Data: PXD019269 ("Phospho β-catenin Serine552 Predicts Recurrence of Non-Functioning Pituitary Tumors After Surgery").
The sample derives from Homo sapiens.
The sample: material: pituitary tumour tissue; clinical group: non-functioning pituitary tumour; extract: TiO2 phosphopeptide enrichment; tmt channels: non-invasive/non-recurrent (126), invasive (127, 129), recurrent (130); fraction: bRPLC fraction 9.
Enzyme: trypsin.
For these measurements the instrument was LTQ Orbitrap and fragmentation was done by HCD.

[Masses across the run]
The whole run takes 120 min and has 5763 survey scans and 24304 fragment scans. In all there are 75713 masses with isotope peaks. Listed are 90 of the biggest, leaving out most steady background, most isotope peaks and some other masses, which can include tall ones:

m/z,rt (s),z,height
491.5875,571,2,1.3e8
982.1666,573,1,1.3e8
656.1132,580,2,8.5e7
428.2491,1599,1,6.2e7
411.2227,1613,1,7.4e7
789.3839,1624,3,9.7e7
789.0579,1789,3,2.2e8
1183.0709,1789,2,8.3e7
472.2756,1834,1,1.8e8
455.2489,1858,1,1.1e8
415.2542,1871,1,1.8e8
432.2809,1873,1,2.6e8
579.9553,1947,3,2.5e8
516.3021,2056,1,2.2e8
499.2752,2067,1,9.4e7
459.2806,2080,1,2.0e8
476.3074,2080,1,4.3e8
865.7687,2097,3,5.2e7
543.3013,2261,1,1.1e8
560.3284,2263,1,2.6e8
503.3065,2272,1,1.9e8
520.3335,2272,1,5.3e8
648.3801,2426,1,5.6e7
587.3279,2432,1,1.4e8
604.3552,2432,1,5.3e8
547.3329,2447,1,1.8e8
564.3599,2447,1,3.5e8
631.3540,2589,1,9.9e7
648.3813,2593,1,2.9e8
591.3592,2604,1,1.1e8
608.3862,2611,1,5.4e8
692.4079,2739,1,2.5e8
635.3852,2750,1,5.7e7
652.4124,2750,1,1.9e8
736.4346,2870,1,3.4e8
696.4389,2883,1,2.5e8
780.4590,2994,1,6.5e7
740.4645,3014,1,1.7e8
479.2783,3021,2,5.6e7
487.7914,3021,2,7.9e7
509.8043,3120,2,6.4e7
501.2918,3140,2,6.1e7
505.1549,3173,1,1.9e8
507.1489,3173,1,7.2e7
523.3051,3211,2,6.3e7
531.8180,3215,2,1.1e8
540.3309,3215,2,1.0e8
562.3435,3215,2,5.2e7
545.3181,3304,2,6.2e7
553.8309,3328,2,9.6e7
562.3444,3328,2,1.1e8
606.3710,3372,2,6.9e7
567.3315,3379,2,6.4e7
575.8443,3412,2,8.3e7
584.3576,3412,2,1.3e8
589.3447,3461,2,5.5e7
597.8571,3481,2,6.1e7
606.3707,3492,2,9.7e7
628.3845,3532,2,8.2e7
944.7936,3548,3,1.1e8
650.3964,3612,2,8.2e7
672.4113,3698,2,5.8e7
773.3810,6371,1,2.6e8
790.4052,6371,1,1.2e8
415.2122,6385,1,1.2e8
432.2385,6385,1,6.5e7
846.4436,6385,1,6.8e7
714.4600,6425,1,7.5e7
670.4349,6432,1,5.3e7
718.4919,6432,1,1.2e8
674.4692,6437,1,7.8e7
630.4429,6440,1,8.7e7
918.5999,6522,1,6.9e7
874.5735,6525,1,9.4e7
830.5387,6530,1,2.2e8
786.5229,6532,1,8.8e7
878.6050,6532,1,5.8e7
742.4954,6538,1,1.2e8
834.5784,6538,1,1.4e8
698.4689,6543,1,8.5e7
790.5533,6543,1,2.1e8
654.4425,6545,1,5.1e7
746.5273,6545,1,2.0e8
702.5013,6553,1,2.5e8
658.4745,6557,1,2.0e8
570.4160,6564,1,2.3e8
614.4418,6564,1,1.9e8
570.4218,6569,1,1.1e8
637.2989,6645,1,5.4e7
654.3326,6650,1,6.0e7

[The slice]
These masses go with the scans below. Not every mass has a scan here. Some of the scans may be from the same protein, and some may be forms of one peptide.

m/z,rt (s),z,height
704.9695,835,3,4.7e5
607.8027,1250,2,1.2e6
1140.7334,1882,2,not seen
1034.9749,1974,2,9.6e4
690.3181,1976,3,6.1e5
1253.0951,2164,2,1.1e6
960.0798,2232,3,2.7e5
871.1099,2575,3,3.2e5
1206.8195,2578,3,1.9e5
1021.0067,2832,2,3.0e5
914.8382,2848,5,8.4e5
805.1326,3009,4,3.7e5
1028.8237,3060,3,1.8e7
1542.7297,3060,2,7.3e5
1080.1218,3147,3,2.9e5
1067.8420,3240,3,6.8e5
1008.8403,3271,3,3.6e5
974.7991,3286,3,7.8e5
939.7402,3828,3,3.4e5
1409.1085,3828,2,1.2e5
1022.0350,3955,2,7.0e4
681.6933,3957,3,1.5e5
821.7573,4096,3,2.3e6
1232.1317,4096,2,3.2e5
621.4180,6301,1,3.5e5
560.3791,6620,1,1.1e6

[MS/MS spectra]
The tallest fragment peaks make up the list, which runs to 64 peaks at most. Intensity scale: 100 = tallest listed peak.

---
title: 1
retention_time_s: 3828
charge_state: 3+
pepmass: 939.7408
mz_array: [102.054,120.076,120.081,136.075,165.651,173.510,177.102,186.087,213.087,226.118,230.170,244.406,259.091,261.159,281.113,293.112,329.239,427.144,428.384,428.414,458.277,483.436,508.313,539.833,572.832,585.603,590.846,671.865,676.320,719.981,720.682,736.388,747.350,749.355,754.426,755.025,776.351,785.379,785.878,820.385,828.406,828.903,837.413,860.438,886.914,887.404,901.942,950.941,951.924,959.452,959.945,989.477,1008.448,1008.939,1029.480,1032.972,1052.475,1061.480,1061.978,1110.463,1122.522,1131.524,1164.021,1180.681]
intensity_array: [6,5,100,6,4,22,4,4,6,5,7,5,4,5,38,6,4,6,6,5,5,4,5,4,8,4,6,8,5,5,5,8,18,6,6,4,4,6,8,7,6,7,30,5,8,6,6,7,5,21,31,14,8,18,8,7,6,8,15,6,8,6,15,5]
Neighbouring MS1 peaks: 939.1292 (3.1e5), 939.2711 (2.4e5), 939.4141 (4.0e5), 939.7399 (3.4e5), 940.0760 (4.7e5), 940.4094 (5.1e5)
Peaks accounted for: y2 +FD = 281.113, b1 +[TMT6plex]-V = 329.239, b2 +E = 458.277, b5 2+ +AK[TMT6plex]E = 508.313, b6 2+ +E = 572.832, b9 2+ +S[Phospho]EE = 785.379, b10 2+ +S = 828.903, b12 2+ +DE = 950.941, b13 2+ +D = 1008.448, b15 2+ +M[Oxidation]G = 1110.463, b8-H3PO4 2+ = 671.865, b9-H3PO4 2+ = 736.388, b10-NH3 2+ = 820.385, b11-H3PO4 2+ = 837.413, b12-H3PO4 2+ = 901.942, b13-H3PO4 2+ = 959.452, b14-H3PO4 2+ = 1032.972, b15-H3PO4 2+ = 1061.480, int(EE) = 259.091, int(LF) = 261.159, imm. E = 102.054, imm. F = 120.081, tag ion = 230.170, b9 2+ iso1 = 785.878, b15-H3PO4 2+ iso1 = 1061.978
Best hit: [TMT6plex]-VEAK[TMT6plex]EES[Phospho]EESDEDM[Oxidation]GFGLFD
P(correct): 99%
Alternatives: none close
From: Putative ribosomal protein uL10-like (RPLP0P6, Q8NHW5) (or a close relative)

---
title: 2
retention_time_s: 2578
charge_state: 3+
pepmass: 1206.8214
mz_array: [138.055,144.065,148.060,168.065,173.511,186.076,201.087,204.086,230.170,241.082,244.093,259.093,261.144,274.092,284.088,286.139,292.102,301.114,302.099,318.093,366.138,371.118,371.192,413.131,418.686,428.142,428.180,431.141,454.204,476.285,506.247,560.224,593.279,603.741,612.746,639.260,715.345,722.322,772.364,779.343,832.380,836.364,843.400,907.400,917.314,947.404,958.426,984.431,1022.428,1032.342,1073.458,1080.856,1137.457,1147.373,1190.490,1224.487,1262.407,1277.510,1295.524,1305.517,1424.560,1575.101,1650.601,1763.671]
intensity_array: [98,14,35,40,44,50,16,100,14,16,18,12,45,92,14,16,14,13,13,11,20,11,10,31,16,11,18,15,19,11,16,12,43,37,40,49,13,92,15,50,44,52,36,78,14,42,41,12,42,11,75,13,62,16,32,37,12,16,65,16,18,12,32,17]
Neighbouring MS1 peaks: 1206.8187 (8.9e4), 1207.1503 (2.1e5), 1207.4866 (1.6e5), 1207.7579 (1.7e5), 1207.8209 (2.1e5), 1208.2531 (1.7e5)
Peaks accounted for: tag ion = 230.170
Best hit: [TMT6plex]-SYGMYEDYEN[Deamidated]EQYGEYEGDEEEDMGK[TMT6plex]
P(correct): 45%
Alternatives: [TMT6plex]-GAEDDDSDSTSDTNNSDSNGNGNNGNDDNDK[TMT6plex] [15%]; [TMT6plex]-SYGMYEDYENEQ[Deamidated]YGEYEGDEEEDMGK[TMT6plex] [10%]
From: Zinc finger CCCH domain-containing protein 4 (ZC3H4, Q9UPT8), if the peptide is right

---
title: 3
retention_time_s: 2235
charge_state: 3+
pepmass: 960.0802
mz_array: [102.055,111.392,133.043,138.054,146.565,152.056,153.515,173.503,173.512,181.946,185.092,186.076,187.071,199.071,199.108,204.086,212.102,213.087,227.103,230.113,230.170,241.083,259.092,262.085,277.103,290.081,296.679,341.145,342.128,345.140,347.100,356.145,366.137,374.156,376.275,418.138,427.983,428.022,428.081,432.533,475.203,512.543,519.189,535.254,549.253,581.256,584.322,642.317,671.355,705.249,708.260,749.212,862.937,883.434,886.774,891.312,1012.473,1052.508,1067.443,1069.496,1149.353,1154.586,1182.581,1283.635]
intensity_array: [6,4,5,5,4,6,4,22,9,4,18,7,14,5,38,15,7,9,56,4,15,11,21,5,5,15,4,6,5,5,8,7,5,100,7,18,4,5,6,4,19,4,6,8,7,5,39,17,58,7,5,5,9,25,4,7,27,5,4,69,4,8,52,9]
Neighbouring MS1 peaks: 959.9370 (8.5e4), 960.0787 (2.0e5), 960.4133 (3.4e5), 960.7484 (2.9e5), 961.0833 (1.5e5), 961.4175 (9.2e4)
Peaks accounted for: y2 +EE = 277.103, y3 +P = 374.156, y4 +T = 475.203, b4 = 584.322, b5 +S = 671.355, b7 +PD = 883.434, b8 +E = 1012.473, b9 +G = 1069.496, b10 +I = 1182.581, b11 +T = 1283.635, y2-H2O = 259.092, y3-H2O = 356.145, a10 = 1154.586, int(SP) = 185.092, int(EG) = 187.071, int(TP) = 199.108, int(QT-H2O) = 212.102, int(PD) = 213.087, int(PE) = 227.103, int(QT) = 230.113, int(EC[Carbamidomethyl]-CO) = 262.085, int(EC[Carbamidomethyl]) = 290.081, int(PDE) = 342.128, int(GEC[Carbamidomethyl]) = 347.100, int(C[Carbamidomethyl]EQ) = 418.138, int(C[Carbamidomethyl]EQT) = 519.189, imm. E = 102.055, imm. C(cam) = 133.043, tag ion = 230.170
Best hit: [TMT6plex]-GPAESPDEGITTTEGEGEC[Carbamidomethyl]EQTPEE
P(correct): 90%
Alternatives: none close
From: Microtubule-associated protein 1B (MAP1B, P46821)

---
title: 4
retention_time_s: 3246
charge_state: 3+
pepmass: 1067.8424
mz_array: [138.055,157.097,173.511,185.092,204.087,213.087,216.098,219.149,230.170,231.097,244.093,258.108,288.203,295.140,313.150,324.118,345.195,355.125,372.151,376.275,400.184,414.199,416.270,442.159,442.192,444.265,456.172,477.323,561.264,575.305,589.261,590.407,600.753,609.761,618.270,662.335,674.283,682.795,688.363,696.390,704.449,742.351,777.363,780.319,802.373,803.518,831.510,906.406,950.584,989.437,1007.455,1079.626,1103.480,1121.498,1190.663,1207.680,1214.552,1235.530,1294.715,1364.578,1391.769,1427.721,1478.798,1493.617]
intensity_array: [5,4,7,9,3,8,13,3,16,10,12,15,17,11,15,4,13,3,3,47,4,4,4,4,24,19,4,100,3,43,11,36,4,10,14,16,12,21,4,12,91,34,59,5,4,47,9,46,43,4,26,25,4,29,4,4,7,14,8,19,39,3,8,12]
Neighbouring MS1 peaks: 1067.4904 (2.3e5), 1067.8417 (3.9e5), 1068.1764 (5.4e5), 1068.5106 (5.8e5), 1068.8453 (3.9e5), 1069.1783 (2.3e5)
Peaks accounted for: y1 +K[TMT6plex] = 376.275, y2 +T = 477.323, y3 +I = 590.407, y4 +N = 704.449, y5 +V = 803.518, y6 +F = 950.584, y7 +E = 1079.626, y8 +Q = 1207.680, y9 +S = 1294.715, y10 +P = 1391.769, y10 2+ = 696.390, y11 +S = 1478.798, b1 +[TMT6plex]-D = 345.195, b2 +V = 444.265, b3 +M = 575.305, b4 +S = 662.335, b5 +D = 777.363, b6 +E = 906.406, b7 +T = 1007.455, b8 +N = 1121.498, b9 +N = 1235.530, b10 +E = 1364.578, b11 +E = 1493.617, y8-NH3 = 1190.663, b7-H2O = 989.437, b8-H2O = 1103.480, a2 = 416.270, int(SP-CO) = 157.097, int(SP) = 185.092, int(ET-H2O) = 213.087, int(TN) = 216.098, int(ET) = 231.097, int(NE) = 244.093, int(QE) = 258.108, int(PSQ-H2O) = 295.140, int(PSQ) = 313.150, int(SPSQ) = 400.184, int(PSQE) = 442.192, int(PSQEF) = 589.261, tag ion = 230.170
Best hit: [TMT6plex]-DVMSDETNNEETESPSQEFVNITK[TMT6plex]
P(correct): 99%
Alternatives: none close
From: Microtubule-associated protein 1B (MAP1B, P46821)

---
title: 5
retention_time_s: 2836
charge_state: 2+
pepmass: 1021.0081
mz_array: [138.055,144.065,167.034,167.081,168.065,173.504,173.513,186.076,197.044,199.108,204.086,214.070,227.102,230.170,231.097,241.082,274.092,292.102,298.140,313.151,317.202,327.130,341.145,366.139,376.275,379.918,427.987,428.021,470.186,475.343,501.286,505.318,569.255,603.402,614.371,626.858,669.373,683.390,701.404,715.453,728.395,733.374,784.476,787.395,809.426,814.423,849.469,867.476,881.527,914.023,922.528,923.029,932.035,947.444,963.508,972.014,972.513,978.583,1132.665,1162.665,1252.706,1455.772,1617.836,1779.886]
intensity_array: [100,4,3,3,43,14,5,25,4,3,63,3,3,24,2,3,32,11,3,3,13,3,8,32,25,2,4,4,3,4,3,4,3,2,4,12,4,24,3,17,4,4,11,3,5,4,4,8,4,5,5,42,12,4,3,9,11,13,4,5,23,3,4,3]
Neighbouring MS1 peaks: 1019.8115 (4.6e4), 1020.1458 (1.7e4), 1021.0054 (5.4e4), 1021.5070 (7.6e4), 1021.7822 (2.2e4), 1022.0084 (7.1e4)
Peaks accounted for: y1 +K[TMT6plex] = 376.275, y2 +E = 505.318, y4 +PL = 715.453, b1 +[TMT6plex]-S = 317.202, b3 +PS = 501.286, b4 +L = 614.371, y5-H3PO4 = 784.476, y6-H3PO4 = 881.527, y7-H3PO4 = 978.583, y9-H3PO4 = 1162.665, b5-H3PO4 = 683.390, b7-H3PO4 = 867.476, b7-H2O = 947.444, p-H3PO4 2+ = 972.014, tag ion = 230.170, p-H3PO4 2+ iso1 = 972.513
Best hit: [TMT6plex]-SPSLS[Phospho]PSPPS[Phospho]PLEK[TMT6plex]
P(correct): 95%
Alternatives: none close
From: Microtubule-associated protein 1B (MAP1B, P46821)

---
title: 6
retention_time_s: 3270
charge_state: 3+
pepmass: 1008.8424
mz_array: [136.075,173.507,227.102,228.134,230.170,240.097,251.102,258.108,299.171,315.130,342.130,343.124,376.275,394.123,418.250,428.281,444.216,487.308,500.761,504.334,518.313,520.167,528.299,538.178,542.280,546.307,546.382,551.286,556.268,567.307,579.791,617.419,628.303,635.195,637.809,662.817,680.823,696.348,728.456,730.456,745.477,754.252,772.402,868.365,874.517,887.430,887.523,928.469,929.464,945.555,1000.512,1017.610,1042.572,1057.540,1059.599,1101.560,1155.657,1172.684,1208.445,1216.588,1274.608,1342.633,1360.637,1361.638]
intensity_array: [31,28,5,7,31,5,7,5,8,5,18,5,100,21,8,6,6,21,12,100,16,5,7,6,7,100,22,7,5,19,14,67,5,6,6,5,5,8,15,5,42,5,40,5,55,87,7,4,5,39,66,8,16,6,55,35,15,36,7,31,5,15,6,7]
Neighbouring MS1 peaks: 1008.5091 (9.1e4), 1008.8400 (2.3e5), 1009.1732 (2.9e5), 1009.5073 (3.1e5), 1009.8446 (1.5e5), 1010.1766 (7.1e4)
Peaks accounted for: y1 +K[TMT6plex] = 376.275, y2 +Q = 504.334, y3 +L = 617.419, y4 +Q = 745.477, y5 +E = 874.517, y6 +A = 945.555, y7 +N = 1059.599, y8 +L = 1172.684, b2 +[TMT6plex]-TS = 418.250, b3 +Q = 546.307, b5 +PE = 772.402, b6 +D = 887.430, b7 +L = 1000.512, b8 +T = 1101.560, b9 +D = 1216.588, b11 +GS = 1360.637, y2-NH3 = 487.308, y4-NH3 = 728.456, y7-NH3 = 1042.572, y8-NH3 = 1155.657, b3-H2O = 528.299, b11-H2O = 1342.633, a3 = 518.313, int(PE) = 227.102, int(LN) = 228.134, int(EQ-H2O) = 240.097, int(SY) = 251.102, int(EQ) = 258.108, int(LNA) = 299.171, int(NAE) = 315.130, int(PED) = 342.130, int(YDD) = 394.123, imm. Y = 136.075, tag ion = 230.170, b11 iso1 = 1361.638
Best hit: [TMT6plex]-TSQPEDLTDGSYDDVLNAEQLQK[TMT6plex]
P(correct): 99%
Alternatives: none close
From: Armadillo repeat-containing protein 10 (ARMC10, Q8N2F6)

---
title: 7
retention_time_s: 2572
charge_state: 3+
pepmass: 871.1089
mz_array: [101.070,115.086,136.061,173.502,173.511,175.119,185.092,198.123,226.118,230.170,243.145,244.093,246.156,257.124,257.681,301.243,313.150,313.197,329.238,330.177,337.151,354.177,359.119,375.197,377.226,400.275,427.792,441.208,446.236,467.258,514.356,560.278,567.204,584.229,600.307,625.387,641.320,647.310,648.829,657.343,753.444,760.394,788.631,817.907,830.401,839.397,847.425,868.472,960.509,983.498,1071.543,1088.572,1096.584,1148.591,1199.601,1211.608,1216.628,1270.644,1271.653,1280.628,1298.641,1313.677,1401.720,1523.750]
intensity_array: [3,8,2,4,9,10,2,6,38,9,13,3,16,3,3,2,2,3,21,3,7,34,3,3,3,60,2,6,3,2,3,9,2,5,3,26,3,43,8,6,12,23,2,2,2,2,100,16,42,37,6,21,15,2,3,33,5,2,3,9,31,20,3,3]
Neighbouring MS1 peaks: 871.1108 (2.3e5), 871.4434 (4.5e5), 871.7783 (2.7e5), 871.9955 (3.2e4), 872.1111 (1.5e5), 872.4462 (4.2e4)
Peaks accounted for: y1 +R = 175.119, y2 +A = 246.156, y3 +E = 375.197, y4 +A = 446.236, y5 +N = 560.278, y6 +S = 647.310, y7 +I = 760.394, y8 +S = 847.425, y9 +I = 960.509, y10 +Q = 1088.572, y11 +Q = 1216.628, y12 +P = 1313.677, y12 2+ = 657.343, b1 +[TMT6plex]-V = 329.238, b2 +A = 400.275, b4 +PQ = 625.387, b5 +Q = 753.444, b6 +D = 868.472, b7 +D = 983.498, b8 +L = 1096.584, b9 +D = 1211.608, b10 +S = 1298.641, b12 +PQ = 1523.750, y8-NH3 = 830.401, y10-NH3 = 1071.543, y11-NH3 = 1199.601, y11-NH3 2+ = 600.307, y12-NH3 2+ = 648.829, b10-H2O = 1280.628, a1 = 301.243, a10 = 1270.644, int(SP) = 185.092, int(PQ-CO) = 198.123, int(PQ) = 226.118, int(QD) = 244.093, int(QQ) = 257.124, int(SPQ) = 313.150, int(PQQ) = 354.177, int(QDD) = 359.119, int(SPQQ) = 441.208, int(PQQI) = 467.258, int(PQQDD) = 584.229, imm. Q = 101.070, tag ion = 230.170, a10 iso1 = 1271.653
Best hit: [TMT6plex]-VAPQQDDLDSPQQISISNAEAR
P(correct): 99%
Alternatives: none close
From: Laminin subunit alpha-2 (LAMA2, P24043)

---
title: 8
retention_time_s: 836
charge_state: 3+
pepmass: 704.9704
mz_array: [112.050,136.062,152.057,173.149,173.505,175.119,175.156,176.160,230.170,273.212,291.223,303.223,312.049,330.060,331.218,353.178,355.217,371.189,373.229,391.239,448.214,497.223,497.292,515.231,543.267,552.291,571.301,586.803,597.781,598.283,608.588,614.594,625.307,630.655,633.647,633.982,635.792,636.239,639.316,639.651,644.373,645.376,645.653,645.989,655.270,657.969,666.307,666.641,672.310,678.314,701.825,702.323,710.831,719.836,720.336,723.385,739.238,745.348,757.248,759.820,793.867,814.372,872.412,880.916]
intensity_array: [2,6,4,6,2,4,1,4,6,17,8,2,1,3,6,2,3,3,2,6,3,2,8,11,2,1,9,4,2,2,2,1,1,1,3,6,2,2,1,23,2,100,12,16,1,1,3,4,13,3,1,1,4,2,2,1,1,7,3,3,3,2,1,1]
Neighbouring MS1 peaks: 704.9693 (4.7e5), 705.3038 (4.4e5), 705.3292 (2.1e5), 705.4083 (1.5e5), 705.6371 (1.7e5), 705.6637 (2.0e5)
Peaks accounted for: y1 +R = 175.119, y4 +GSE = 448.214, y7 +PAE = 745.348, y13 2+ = 759.820, b1 +[TMT6plex]-T = 331.218, y8-H3PO4 = 814.372, y11-H3PO4 2+ = 597.781, y13-H3PO4 2+ = 710.831, b3-H3PO4 = 497.292, b5-H3PO4 = 723.385, b8-H3PO4 2+ = 552.291, b9-H3PO4 2+ = 635.792, b11-H3PO4 2+ = 719.836, a1 = 303.223, p-H3PO4 3+ = 672.310, tag ion = 230.170, y11-H3PO4 2+ iso1 = 598.283, b11-H3PO4 2+ iso1 = 720.336
Best hit: [TMT6plex]-TPS[Phospho]PESHRS[Phospho]PAEGSER
P(correct): 98%
Alternatives: none close
From: Microtubule-associated protein 1S (MAP1S, Q66K74)

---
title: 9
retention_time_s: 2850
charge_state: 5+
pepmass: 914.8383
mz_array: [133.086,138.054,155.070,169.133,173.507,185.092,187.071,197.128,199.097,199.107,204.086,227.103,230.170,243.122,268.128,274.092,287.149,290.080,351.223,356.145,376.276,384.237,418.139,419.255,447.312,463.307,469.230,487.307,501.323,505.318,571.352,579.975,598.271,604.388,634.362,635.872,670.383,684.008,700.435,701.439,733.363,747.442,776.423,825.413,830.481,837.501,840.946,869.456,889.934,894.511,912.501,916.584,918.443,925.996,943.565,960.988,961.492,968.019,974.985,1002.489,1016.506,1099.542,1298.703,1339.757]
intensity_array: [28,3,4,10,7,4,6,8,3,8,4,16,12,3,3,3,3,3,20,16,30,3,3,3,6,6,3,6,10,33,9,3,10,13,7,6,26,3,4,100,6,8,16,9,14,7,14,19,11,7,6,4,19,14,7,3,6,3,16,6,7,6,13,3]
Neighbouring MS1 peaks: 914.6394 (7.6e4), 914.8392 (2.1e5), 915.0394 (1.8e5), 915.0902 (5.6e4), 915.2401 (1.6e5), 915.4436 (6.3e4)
Peaks accounted for: y1 +K[TMT6plex] = 376.276, y2 +E = 505.318, y3 +V = 604.388, y4 +P = 701.439, y4 2+ = 351.223, y5 +E = 830.481, y6 +L = 943.565, y9 +PEE = 1298.703, b4 = 916.584, b5 2+ +G = 487.307, b7 2+ +PA = 571.352, b8 2+ +E = 635.872, b11 2+ +S[Phospho]PD = 825.413, b12 2+ +E = 889.934, b13 2+ +G = 918.443, b14 2+ +I = 974.985, b9-H3PO4 = 1339.757, b9-H3PO4 2+ = 670.383, b11-H3PO4 2+ = 776.423, b12-H3PO4 2+ = 840.946, b13-H3PO4 2+ = 869.456, b14-H3PO4 2+ = 925.996, b15-H2O 2+ = 1016.506, int(PV-CO) = 169.133, int(EG) = 187.071, int(PV) = 197.128, int(TP) = 199.107, int(PE) = 227.103, int(EC[Carbamidomethyl]) = 290.080, int(PEE) = 356.145, int(C[Carbamidomethyl]EQ) = 418.139, int(PEEL) = 469.230, int(PEELE) = 598.271, tag ion = 230.170
Best hit: [TMT6plex]-EVTK[TMT6plex]GPAES[Phospho]PDEGITTTEGEGEC[Carbamidomethyl]EQTPEELEPVEK[TMT6plex] with an M+1 precursor
P(correct): 90%
Alternatives: none close
From: Microtubule-associated protein 1B (MAP1B, P46821)

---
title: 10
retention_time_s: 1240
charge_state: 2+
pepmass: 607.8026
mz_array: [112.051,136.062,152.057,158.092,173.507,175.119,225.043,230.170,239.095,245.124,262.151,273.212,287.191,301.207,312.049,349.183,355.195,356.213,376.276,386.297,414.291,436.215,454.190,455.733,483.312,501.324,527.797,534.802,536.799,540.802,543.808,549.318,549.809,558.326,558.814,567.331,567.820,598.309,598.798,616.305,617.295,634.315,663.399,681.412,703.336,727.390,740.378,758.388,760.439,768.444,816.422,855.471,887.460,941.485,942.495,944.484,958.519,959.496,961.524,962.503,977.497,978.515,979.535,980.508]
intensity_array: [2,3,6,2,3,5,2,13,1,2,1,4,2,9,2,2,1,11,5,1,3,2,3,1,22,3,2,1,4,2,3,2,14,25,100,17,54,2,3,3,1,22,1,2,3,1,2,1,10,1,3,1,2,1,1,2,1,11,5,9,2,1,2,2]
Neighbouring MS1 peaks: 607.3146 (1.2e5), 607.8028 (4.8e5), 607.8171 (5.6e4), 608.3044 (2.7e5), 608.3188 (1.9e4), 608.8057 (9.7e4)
Peaks accounted for: y1 +R = 175.119, y2 +S = 262.151, y3 +S = 349.183, y4 +S = 436.215, y6 +PT = 634.315, b1 +[TMT6plex]-A = 301.207, b2 +I = 414.291, y1-NH3 = 158.092, y2-NH3 = 245.124, y6-H2O = 616.305, y6-NH3 = 617.295, y7-H3PO4 = 703.336, y8-H3PO4 = 816.422, b3-H3PO4 = 483.312, b5-H3PO4 = 681.412, b6-H3PO4 = 768.444, b7-H3PO4 = 855.471, a1 = 273.212, a2 = 386.297, p-H3PO4 2+ = 558.814, p-H2O 2+ = 598.798, tag ion = 230.170
Best hit: [TMT6plex]-AIS[Phospho]PTSSSR
P(correct): 99%
Alternatives: none close
From: Protein unc-13 homolog B (UNC13B, O14795)

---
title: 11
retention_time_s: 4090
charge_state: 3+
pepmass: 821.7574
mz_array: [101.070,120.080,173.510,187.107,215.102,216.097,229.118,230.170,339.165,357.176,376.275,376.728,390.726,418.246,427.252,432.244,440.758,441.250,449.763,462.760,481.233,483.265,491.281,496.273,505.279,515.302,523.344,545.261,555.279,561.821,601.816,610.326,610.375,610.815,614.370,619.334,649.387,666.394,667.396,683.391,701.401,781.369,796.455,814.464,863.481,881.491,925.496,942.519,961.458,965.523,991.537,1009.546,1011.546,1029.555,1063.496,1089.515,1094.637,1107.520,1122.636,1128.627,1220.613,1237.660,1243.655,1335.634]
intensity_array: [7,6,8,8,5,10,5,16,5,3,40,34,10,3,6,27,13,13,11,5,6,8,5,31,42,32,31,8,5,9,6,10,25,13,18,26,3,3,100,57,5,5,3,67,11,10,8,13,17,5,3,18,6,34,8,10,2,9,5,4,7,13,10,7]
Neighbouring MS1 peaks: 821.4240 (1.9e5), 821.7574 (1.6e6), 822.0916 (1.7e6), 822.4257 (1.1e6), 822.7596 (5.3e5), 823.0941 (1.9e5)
Peaks accounted for: y1 +K[TMT6plex] = 376.275, y2 +F = 523.344, y3 +S = 610.375, y4 +G = 667.396, y5 +F = 814.464, y6 +Q = 942.519, y7 +S = 1029.555, y8 +V = 1128.627, y9 +D = 1243.655, b3 +[TMT6plex]-LGD = 515.302, b4 +V = 614.370, b5 +S[Phospho] = 781.369, b8 +PTQ = 1107.520, b9 +I = 1220.613, b10 +D = 1335.634, y4-H2O = 649.387, y5-H2O = 796.455, y6-NH3 = 925.496, y6-H2O 2+ = 462.760, y7-H2O = 1011.546, b5-H3PO4 = 683.391, b7-H3PO4 = 881.491, b7-H2O = 961.458, b8-H3PO4 = 1009.546, b8-H2O = 1089.515, b9-H3PO4 = 1122.636, b10-H3PO4 = 1237.660, int(VS) = 187.107, int(DV) = 215.102, int(SQ) = 216.097, int(ID) = 229.118, int(QID) = 357.176, int(PTQID) = 555.279, imm. Q = 101.070, imm. F = 120.080, tag ion = 230.170
Best hit: [TMT6plex]-LGDVS[Phospho]PTQIDVSQFGSFK[TMT6plex]
P(correct): 99%
Alternatives: none close
From: Microtubule-associated protein 1B (MAP1B, P46821)

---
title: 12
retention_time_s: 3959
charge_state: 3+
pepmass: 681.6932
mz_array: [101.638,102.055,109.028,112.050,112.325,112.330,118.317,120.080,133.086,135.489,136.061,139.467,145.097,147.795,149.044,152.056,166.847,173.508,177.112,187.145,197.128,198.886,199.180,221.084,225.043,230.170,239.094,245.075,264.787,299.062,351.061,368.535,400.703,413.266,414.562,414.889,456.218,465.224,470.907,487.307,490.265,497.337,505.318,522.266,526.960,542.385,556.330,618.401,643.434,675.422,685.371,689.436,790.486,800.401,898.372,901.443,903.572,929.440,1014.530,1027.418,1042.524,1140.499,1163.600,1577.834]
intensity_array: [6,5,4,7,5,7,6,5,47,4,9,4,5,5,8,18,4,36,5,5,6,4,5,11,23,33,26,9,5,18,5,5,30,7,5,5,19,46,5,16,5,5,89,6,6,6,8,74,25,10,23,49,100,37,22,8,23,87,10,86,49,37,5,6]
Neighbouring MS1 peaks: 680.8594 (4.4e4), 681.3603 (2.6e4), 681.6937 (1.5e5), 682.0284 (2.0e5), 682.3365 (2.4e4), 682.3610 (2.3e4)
Peaks accounted for: y2 +K[TMT6plex]E = 505.318, y3 +I = 618.401, y4 +A = 689.436, y5 +T = 790.486, y6 +I = 903.572, b3 +[TMT6plex]-GSI = 487.307, b6 +S[Phospho]ED = 898.372, b7 +E = 1027.418, b8 +L = 1140.499, b4-H3PO4 = 556.330, b5-H3PO4 = 685.371, b6-H3PO4 = 800.401, b7-H3PO4 = 929.440, b8-H3PO4 = 1042.524, int(ED) = 245.075, int(AIK[TMT6plex]) = 542.385, int(TAIK[TMT6plex]) = 643.434, imm. E = 102.055, tag ion = 230.170
Best hit: [TMT6plex]-GSIS[Phospho]EDELITAIK[TMT6plex]E
P(correct): 98%
Alternatives: none close
From: Reticulon-1 (RTN1, Q16799)

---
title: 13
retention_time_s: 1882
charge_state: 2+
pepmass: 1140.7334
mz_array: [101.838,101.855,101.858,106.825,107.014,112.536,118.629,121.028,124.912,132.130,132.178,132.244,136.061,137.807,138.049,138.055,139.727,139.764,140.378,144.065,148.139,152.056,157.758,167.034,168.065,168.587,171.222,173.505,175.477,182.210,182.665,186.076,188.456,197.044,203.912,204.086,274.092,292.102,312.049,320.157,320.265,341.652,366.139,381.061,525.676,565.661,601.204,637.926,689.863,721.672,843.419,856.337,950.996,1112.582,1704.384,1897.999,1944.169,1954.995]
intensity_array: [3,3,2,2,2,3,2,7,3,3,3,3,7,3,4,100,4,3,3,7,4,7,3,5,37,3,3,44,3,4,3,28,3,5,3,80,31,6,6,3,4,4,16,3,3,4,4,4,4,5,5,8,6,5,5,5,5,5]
Peaks accounted for: nothing assigned
Best hit: no reliable match

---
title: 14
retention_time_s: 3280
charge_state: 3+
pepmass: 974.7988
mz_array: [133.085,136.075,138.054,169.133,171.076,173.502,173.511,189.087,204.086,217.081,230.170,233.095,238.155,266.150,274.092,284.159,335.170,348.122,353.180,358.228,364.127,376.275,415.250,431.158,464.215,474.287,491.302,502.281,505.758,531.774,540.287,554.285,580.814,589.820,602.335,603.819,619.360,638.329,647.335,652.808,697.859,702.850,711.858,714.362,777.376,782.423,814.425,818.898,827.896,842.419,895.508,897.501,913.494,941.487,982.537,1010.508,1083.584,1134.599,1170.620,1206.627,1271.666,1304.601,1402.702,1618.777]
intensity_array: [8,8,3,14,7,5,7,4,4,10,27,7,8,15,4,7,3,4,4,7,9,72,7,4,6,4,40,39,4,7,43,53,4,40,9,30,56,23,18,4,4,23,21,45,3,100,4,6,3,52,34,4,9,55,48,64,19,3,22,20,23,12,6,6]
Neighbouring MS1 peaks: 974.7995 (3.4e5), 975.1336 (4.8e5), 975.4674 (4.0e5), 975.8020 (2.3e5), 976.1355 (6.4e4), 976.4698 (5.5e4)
Peaks accounted for: y1 +K[TMT6plex] = 376.275, y2 +D = 491.302, y3 +Q = 619.360, y4 +Y = 782.423, y5 +L = 895.508, y6 +S = 982.537, y7 +T = 1083.584, y8 +S = 1170.620, y9 +T = 1271.666, y10 +M = 1402.702, y12 +SE = 1618.777, b1 +[TMT6plex]-Q = 358.228, b2 +G = 415.250, b3 +S = 502.281, b5 +PD = 714.362, b6 +Q = 842.419, b7 +V = 941.487, b10 +S[Phospho]PV = 1304.601, y3-NH3 = 602.335, b8-H3PO4 = 1010.508, b10-H3PO4 = 1206.627, a3 = 474.287, a6 = 814.425, a7 = 913.494, int(TS-H2O) = 171.076, int(TS) = 189.087, int(SE) = 217.081, int(MT) = 233.095, int(PVS-H2O) = 266.150, int(PVS) = 284.159, int(SEM) = 348.122, int(VS[Phospho]P) = 364.127, imm. Y = 136.075, tag ion = 230.170
Best hit: [TMT6plex]-QGSPDQVS[Phospho]PVSEMTSTSLYQDK[TMT6plex]
P(correct): 99%
Alternatives: none close
From: Microtubule-associated protein 1B (MAP1B, P46821)

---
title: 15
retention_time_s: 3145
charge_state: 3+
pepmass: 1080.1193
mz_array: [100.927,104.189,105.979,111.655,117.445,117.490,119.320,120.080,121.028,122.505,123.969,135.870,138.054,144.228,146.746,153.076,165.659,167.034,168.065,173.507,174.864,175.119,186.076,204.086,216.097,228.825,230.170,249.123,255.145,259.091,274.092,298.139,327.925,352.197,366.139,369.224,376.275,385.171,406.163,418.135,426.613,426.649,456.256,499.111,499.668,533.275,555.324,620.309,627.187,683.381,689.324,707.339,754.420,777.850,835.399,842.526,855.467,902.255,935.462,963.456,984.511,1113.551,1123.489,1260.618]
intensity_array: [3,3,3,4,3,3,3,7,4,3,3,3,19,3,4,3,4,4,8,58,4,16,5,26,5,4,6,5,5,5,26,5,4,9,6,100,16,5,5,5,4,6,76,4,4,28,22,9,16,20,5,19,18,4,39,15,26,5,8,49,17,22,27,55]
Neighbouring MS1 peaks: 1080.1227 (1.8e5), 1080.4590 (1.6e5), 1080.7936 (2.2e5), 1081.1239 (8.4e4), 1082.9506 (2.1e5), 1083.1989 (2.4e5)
Peaks accounted for: y1 +R = 175.119, y3 +PP = 369.224, y4 +S = 456.256, y5 +V = 555.324, y6 +Q = 683.381, y7 +A = 754.420, y8 +T = 855.467, y9 +E = 984.511, y10 +E = 1113.551, y11 +F = 1260.618, b3 +[TMT6plex]-STD = 533.275, b4 +S = 620.309, b5 +S = 707.339, b6 +Q = 835.399, b7 +Q = 963.456, b8 +C[Carbamidomethyl] = 1123.489, y2-NH3 = 255.145, y3-NH3 = 352.197, b5-H2O = 689.324, a7 = 935.462, int(SQ) = 216.097, int(EE) = 259.091, int(FEE) = 406.163, imm. F = 120.080, tag ion = 230.170
Best hit: [TMT6plex]-STDSSQQC[Carbamidomethyl]SS[Phospho]EDEDIFEETAQVSPPR
P(correct): 65%
Alternatives: [TMT6plex]-STDSSQQC[Carbamidomethyl]S[Phospho]SEDEDIFEETAQVSPPR [35%]
These differ only in where the modification sits.
From: Brefeldin A-inhibited guanine nucleotide-exchange protein 3 (ARFGEF3, Q5TH69)

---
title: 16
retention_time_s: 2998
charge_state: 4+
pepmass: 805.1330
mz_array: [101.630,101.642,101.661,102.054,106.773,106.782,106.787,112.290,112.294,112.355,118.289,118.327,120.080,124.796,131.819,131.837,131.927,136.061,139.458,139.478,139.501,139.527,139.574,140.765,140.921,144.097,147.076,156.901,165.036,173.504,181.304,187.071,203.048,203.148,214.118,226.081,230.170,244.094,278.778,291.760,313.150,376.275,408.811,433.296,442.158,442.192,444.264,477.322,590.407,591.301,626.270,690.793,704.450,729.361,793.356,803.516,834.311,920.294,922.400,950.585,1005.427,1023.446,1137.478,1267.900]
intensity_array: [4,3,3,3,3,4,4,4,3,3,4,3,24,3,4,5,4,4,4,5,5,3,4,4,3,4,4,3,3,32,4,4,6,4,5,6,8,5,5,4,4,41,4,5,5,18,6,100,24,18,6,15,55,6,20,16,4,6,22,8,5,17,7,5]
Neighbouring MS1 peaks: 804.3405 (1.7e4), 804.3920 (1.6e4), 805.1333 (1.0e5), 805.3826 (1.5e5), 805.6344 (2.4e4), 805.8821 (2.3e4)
Against scan 4, the neutral mass is about 16.00 Da heavier. Recurring here: scan 4's b2, y1, y2, y3, y4, y5 and y6. Moved by the same mass: scan 4's b3 to 591.301, b5 to 793.356, b6 to 922.400, b7 to 1023.446.
Peaks accounted for: y1 +K[TMT6plex] = 376.275, y2 +T = 477.322, y3 +I = 590.407, y4 +N = 704.450, y5 +V = 803.516, y6 +F = 950.585, b2 +[TMT6plex]-DV = 444.264, b3 +M[Oxidation] = 591.301, b5 +SD = 793.356, b6 +E = 922.400, b7 +T = 1023.446, b5-CH4SO = 729.361, int(VN) = 214.118, int(NE-H2O) = 226.081, int(NE) = 244.094, int(PSQ) = 313.150, int(PSQE) = 442.192, imm. E = 102.054, imm. F = 120.080, tag ion = 230.170
Best hit: [TMT6plex]-DVM[Oxidation]SDETNNEETESPSQEFVNITK[TMT6plex]
P(correct): 99%
Alternatives: none close
From: Microtubule-associated protein 1B (MAP1B, P46821)

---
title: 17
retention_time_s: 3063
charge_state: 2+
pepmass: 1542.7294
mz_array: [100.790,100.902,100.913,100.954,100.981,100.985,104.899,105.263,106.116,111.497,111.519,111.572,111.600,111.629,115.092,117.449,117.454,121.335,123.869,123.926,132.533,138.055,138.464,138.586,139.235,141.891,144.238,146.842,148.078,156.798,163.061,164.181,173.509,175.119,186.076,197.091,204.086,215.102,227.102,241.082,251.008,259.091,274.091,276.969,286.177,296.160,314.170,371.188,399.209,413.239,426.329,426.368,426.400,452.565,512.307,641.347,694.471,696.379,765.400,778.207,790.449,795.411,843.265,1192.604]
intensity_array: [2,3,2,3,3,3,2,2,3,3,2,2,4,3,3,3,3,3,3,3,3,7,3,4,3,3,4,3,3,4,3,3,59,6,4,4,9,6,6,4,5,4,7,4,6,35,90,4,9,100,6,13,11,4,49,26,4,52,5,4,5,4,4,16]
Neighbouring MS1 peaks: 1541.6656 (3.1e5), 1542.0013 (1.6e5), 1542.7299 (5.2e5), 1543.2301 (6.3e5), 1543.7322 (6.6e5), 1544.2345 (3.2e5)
Peaks accounted for: y1 +R = 175.119, y3 +SH = 399.209, y6 +PSL = 696.379, b2 +[Acetyl]-AT = 215.102, b3 +V = 314.170, b4 +V = 413.239, b5 +V = 512.307, b6 +E = 641.347, y7-H3PO4 = 765.400, y12-H3PO4 = 1192.604, b2-H2O = 197.091, b3-H2O = 296.160, a3 = 286.177, int(EP) = 227.102
Best hit: [Acetyl]-ATVVVEATEPEPSGSIANPAASTS[Phospho]PSLSHR
P(correct): 85%
Alternatives: none close
From: Microtubule-associated protein 1B (MAP1B, P46821)

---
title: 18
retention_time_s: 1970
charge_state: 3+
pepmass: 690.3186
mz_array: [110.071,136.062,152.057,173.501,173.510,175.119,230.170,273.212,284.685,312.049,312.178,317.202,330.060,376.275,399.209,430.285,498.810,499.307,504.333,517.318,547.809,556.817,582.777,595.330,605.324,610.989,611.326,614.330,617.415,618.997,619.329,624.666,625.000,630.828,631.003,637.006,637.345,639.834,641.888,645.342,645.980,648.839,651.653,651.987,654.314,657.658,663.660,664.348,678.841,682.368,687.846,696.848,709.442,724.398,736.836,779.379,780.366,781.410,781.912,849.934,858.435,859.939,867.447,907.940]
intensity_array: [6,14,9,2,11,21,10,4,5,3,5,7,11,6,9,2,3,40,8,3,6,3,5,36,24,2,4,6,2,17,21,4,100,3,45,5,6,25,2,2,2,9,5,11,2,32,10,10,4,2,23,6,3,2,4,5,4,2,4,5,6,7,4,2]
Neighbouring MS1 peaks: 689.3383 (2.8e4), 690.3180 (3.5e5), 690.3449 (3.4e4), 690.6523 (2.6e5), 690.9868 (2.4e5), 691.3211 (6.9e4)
Peaks accounted for: y1 +R = 175.119, y2 +H = 312.178, y3 +S = 399.209, y5 +PV = 595.330, y13 2+ = 736.836, b1 +[TMT6plex]-S = 317.202, b2 +L = 430.285, b10 2+ = 654.314, y6-H3PO4 = 664.348, y7-H3PO4 = 779.379, y11-H3PO4 2+ = 582.777, y13-H3PO4 2+ = 687.846, b3-H3PO4 = 499.307, b5-H3PO4 = 709.442, b9-H3PO4 2+ = 547.809, b10-H3PO4 2+ = 605.324, p-H3PO4 3+ = 657.658, imm. H = 110.071, tag ion = 230.170
Best hit: [TMT6plex]-SLS[Phospho]PLGGRDDS[Phospho]PVSHR
P(correct): 99%
Alternatives: none close
From: Cyclin-dependent kinase 13 (CDK13, Q14004)

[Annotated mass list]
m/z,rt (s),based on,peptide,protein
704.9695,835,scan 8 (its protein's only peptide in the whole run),[TMT6plex]-TPS[Phospho]PESHRS[Phospho]PAEGSER,MAP1S (rests on one peptide)
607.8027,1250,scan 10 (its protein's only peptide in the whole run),[TMT6plex]-AIS[Phospho]PTSSSR,UNC13B (rests on one peptide)
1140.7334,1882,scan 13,unlabelled,-
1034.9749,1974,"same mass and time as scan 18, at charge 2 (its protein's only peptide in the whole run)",[TMT6plex]-SLS[Phospho]PLGGRDDS[Phospho]PVSHR,CDK13 (rests on one peptide)
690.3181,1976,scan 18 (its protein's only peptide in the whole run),[TMT6plex]-SLS[Phospho]PLGGRDDS[Phospho]PVSHR,CDK13 (rests on one peptide)
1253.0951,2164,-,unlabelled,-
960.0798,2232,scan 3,[TMT6plex]-GPAESPDEGITTTEGEGEC[Carbamidomethyl]EQTPEE,MAP1B
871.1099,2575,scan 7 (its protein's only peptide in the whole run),[TMT6plex]-VAPQQDDLDSPQQISISNAEAR,LAMA2 (rests on one peptide)
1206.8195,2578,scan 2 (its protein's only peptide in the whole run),[TMT6plex]-SYGMYEDYEN[Deamidated]EQYGEYEGDEEEDMGK[TMT6plex] (only a guess),"ZC3H4, if the peptide is right (rests on one peptide)"
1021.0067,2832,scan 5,[TMT6plex]-SPSLS[Phospho]PSPPS[Phospho]PLEK[TMT6plex],MAP1B
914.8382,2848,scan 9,[TMT6plex]-EVTK[TMT6plex]GPAES[Phospho]PDEGITTTEGEGEC[Carbamidomethyl]EQTPEELEPVEK[TMT6plex] with an M+1 precursor,MAP1B
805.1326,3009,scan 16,[TMT6plex]-DVM[Oxidation]SDETNNEETESPSQEFVNITK[TMT6plex],MAP1B
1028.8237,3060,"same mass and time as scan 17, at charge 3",[Acetyl]-ATVVVEATEPEPSGSIANPAASTS[Phospho]PSLSHR,MAP1B
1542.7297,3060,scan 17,[Acetyl]-ATVVVEATEPEPSGSIANPAASTS[Phospho]PSLSHR,MAP1B
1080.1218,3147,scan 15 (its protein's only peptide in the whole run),[TMT6plex]-STDSSQQC[Carbamidomethyl]SS[Phospho]EDEDIFEETAQVSPPR (site uncertain),ARFGEF3 (rests on one peptide)
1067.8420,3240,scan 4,[TMT6plex]-DVMSDETNNEETESPSQEFVNITK[TMT6plex],MAP1B
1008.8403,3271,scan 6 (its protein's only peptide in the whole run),[TMT6plex]-TSQPEDLTDGSYDDVLNAEQLQK[TMT6plex],ARMC10 (rests on one peptide)
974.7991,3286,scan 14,[TMT6plex]-QGSPDQVS[Phospho]PVSEMTSTSLYQDK[TMT6plex],MAP1B
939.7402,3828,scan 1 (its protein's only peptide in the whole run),[TMT6plex]-VEAK[TMT6plex]EES[Phospho]EESDEDM[Oxidation]GFGLFD,RPLP0P6 (or a close relative) (rests on one peptide)
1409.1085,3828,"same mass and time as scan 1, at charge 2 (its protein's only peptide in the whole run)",[TMT6plex]-VEAK[TMT6plex]EES[Phospho]EESDEDM[Oxidation]GFGLFD,RPLP0P6 (or a close relative) (rests on one peptide)
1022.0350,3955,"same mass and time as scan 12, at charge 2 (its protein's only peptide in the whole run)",[TMT6plex]-GSIS[Phospho]EDELITAIK[TMT6plex]E,RTN1 (rests on one peptide)
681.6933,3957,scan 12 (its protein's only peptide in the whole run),[TMT6plex]-GSIS[Phospho]EDELITAIK[TMT6plex]E,RTN1 (rests on one peptide)
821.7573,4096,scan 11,[TMT6plex]-LGDVS[Phospho]PTQIDVSQFGSFK[TMT6plex],MAP1B
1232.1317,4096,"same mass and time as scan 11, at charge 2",[TMT6plex]-LGDVS[Phospho]PTQIDVSQFGSFK[TMT6plex],MAP1B
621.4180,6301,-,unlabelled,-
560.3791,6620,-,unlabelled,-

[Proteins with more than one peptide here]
- Scans 3, 4, 5, 9, 11, 14, 16 and 17: 7 peptides of Microtubule-associated protein 1B (MAP1B, P46821). These scans cover residues 2-31, 883-917, 1141-1164, 1256-1269, 1436-1457 and 1497-1514 of its 2468 residues.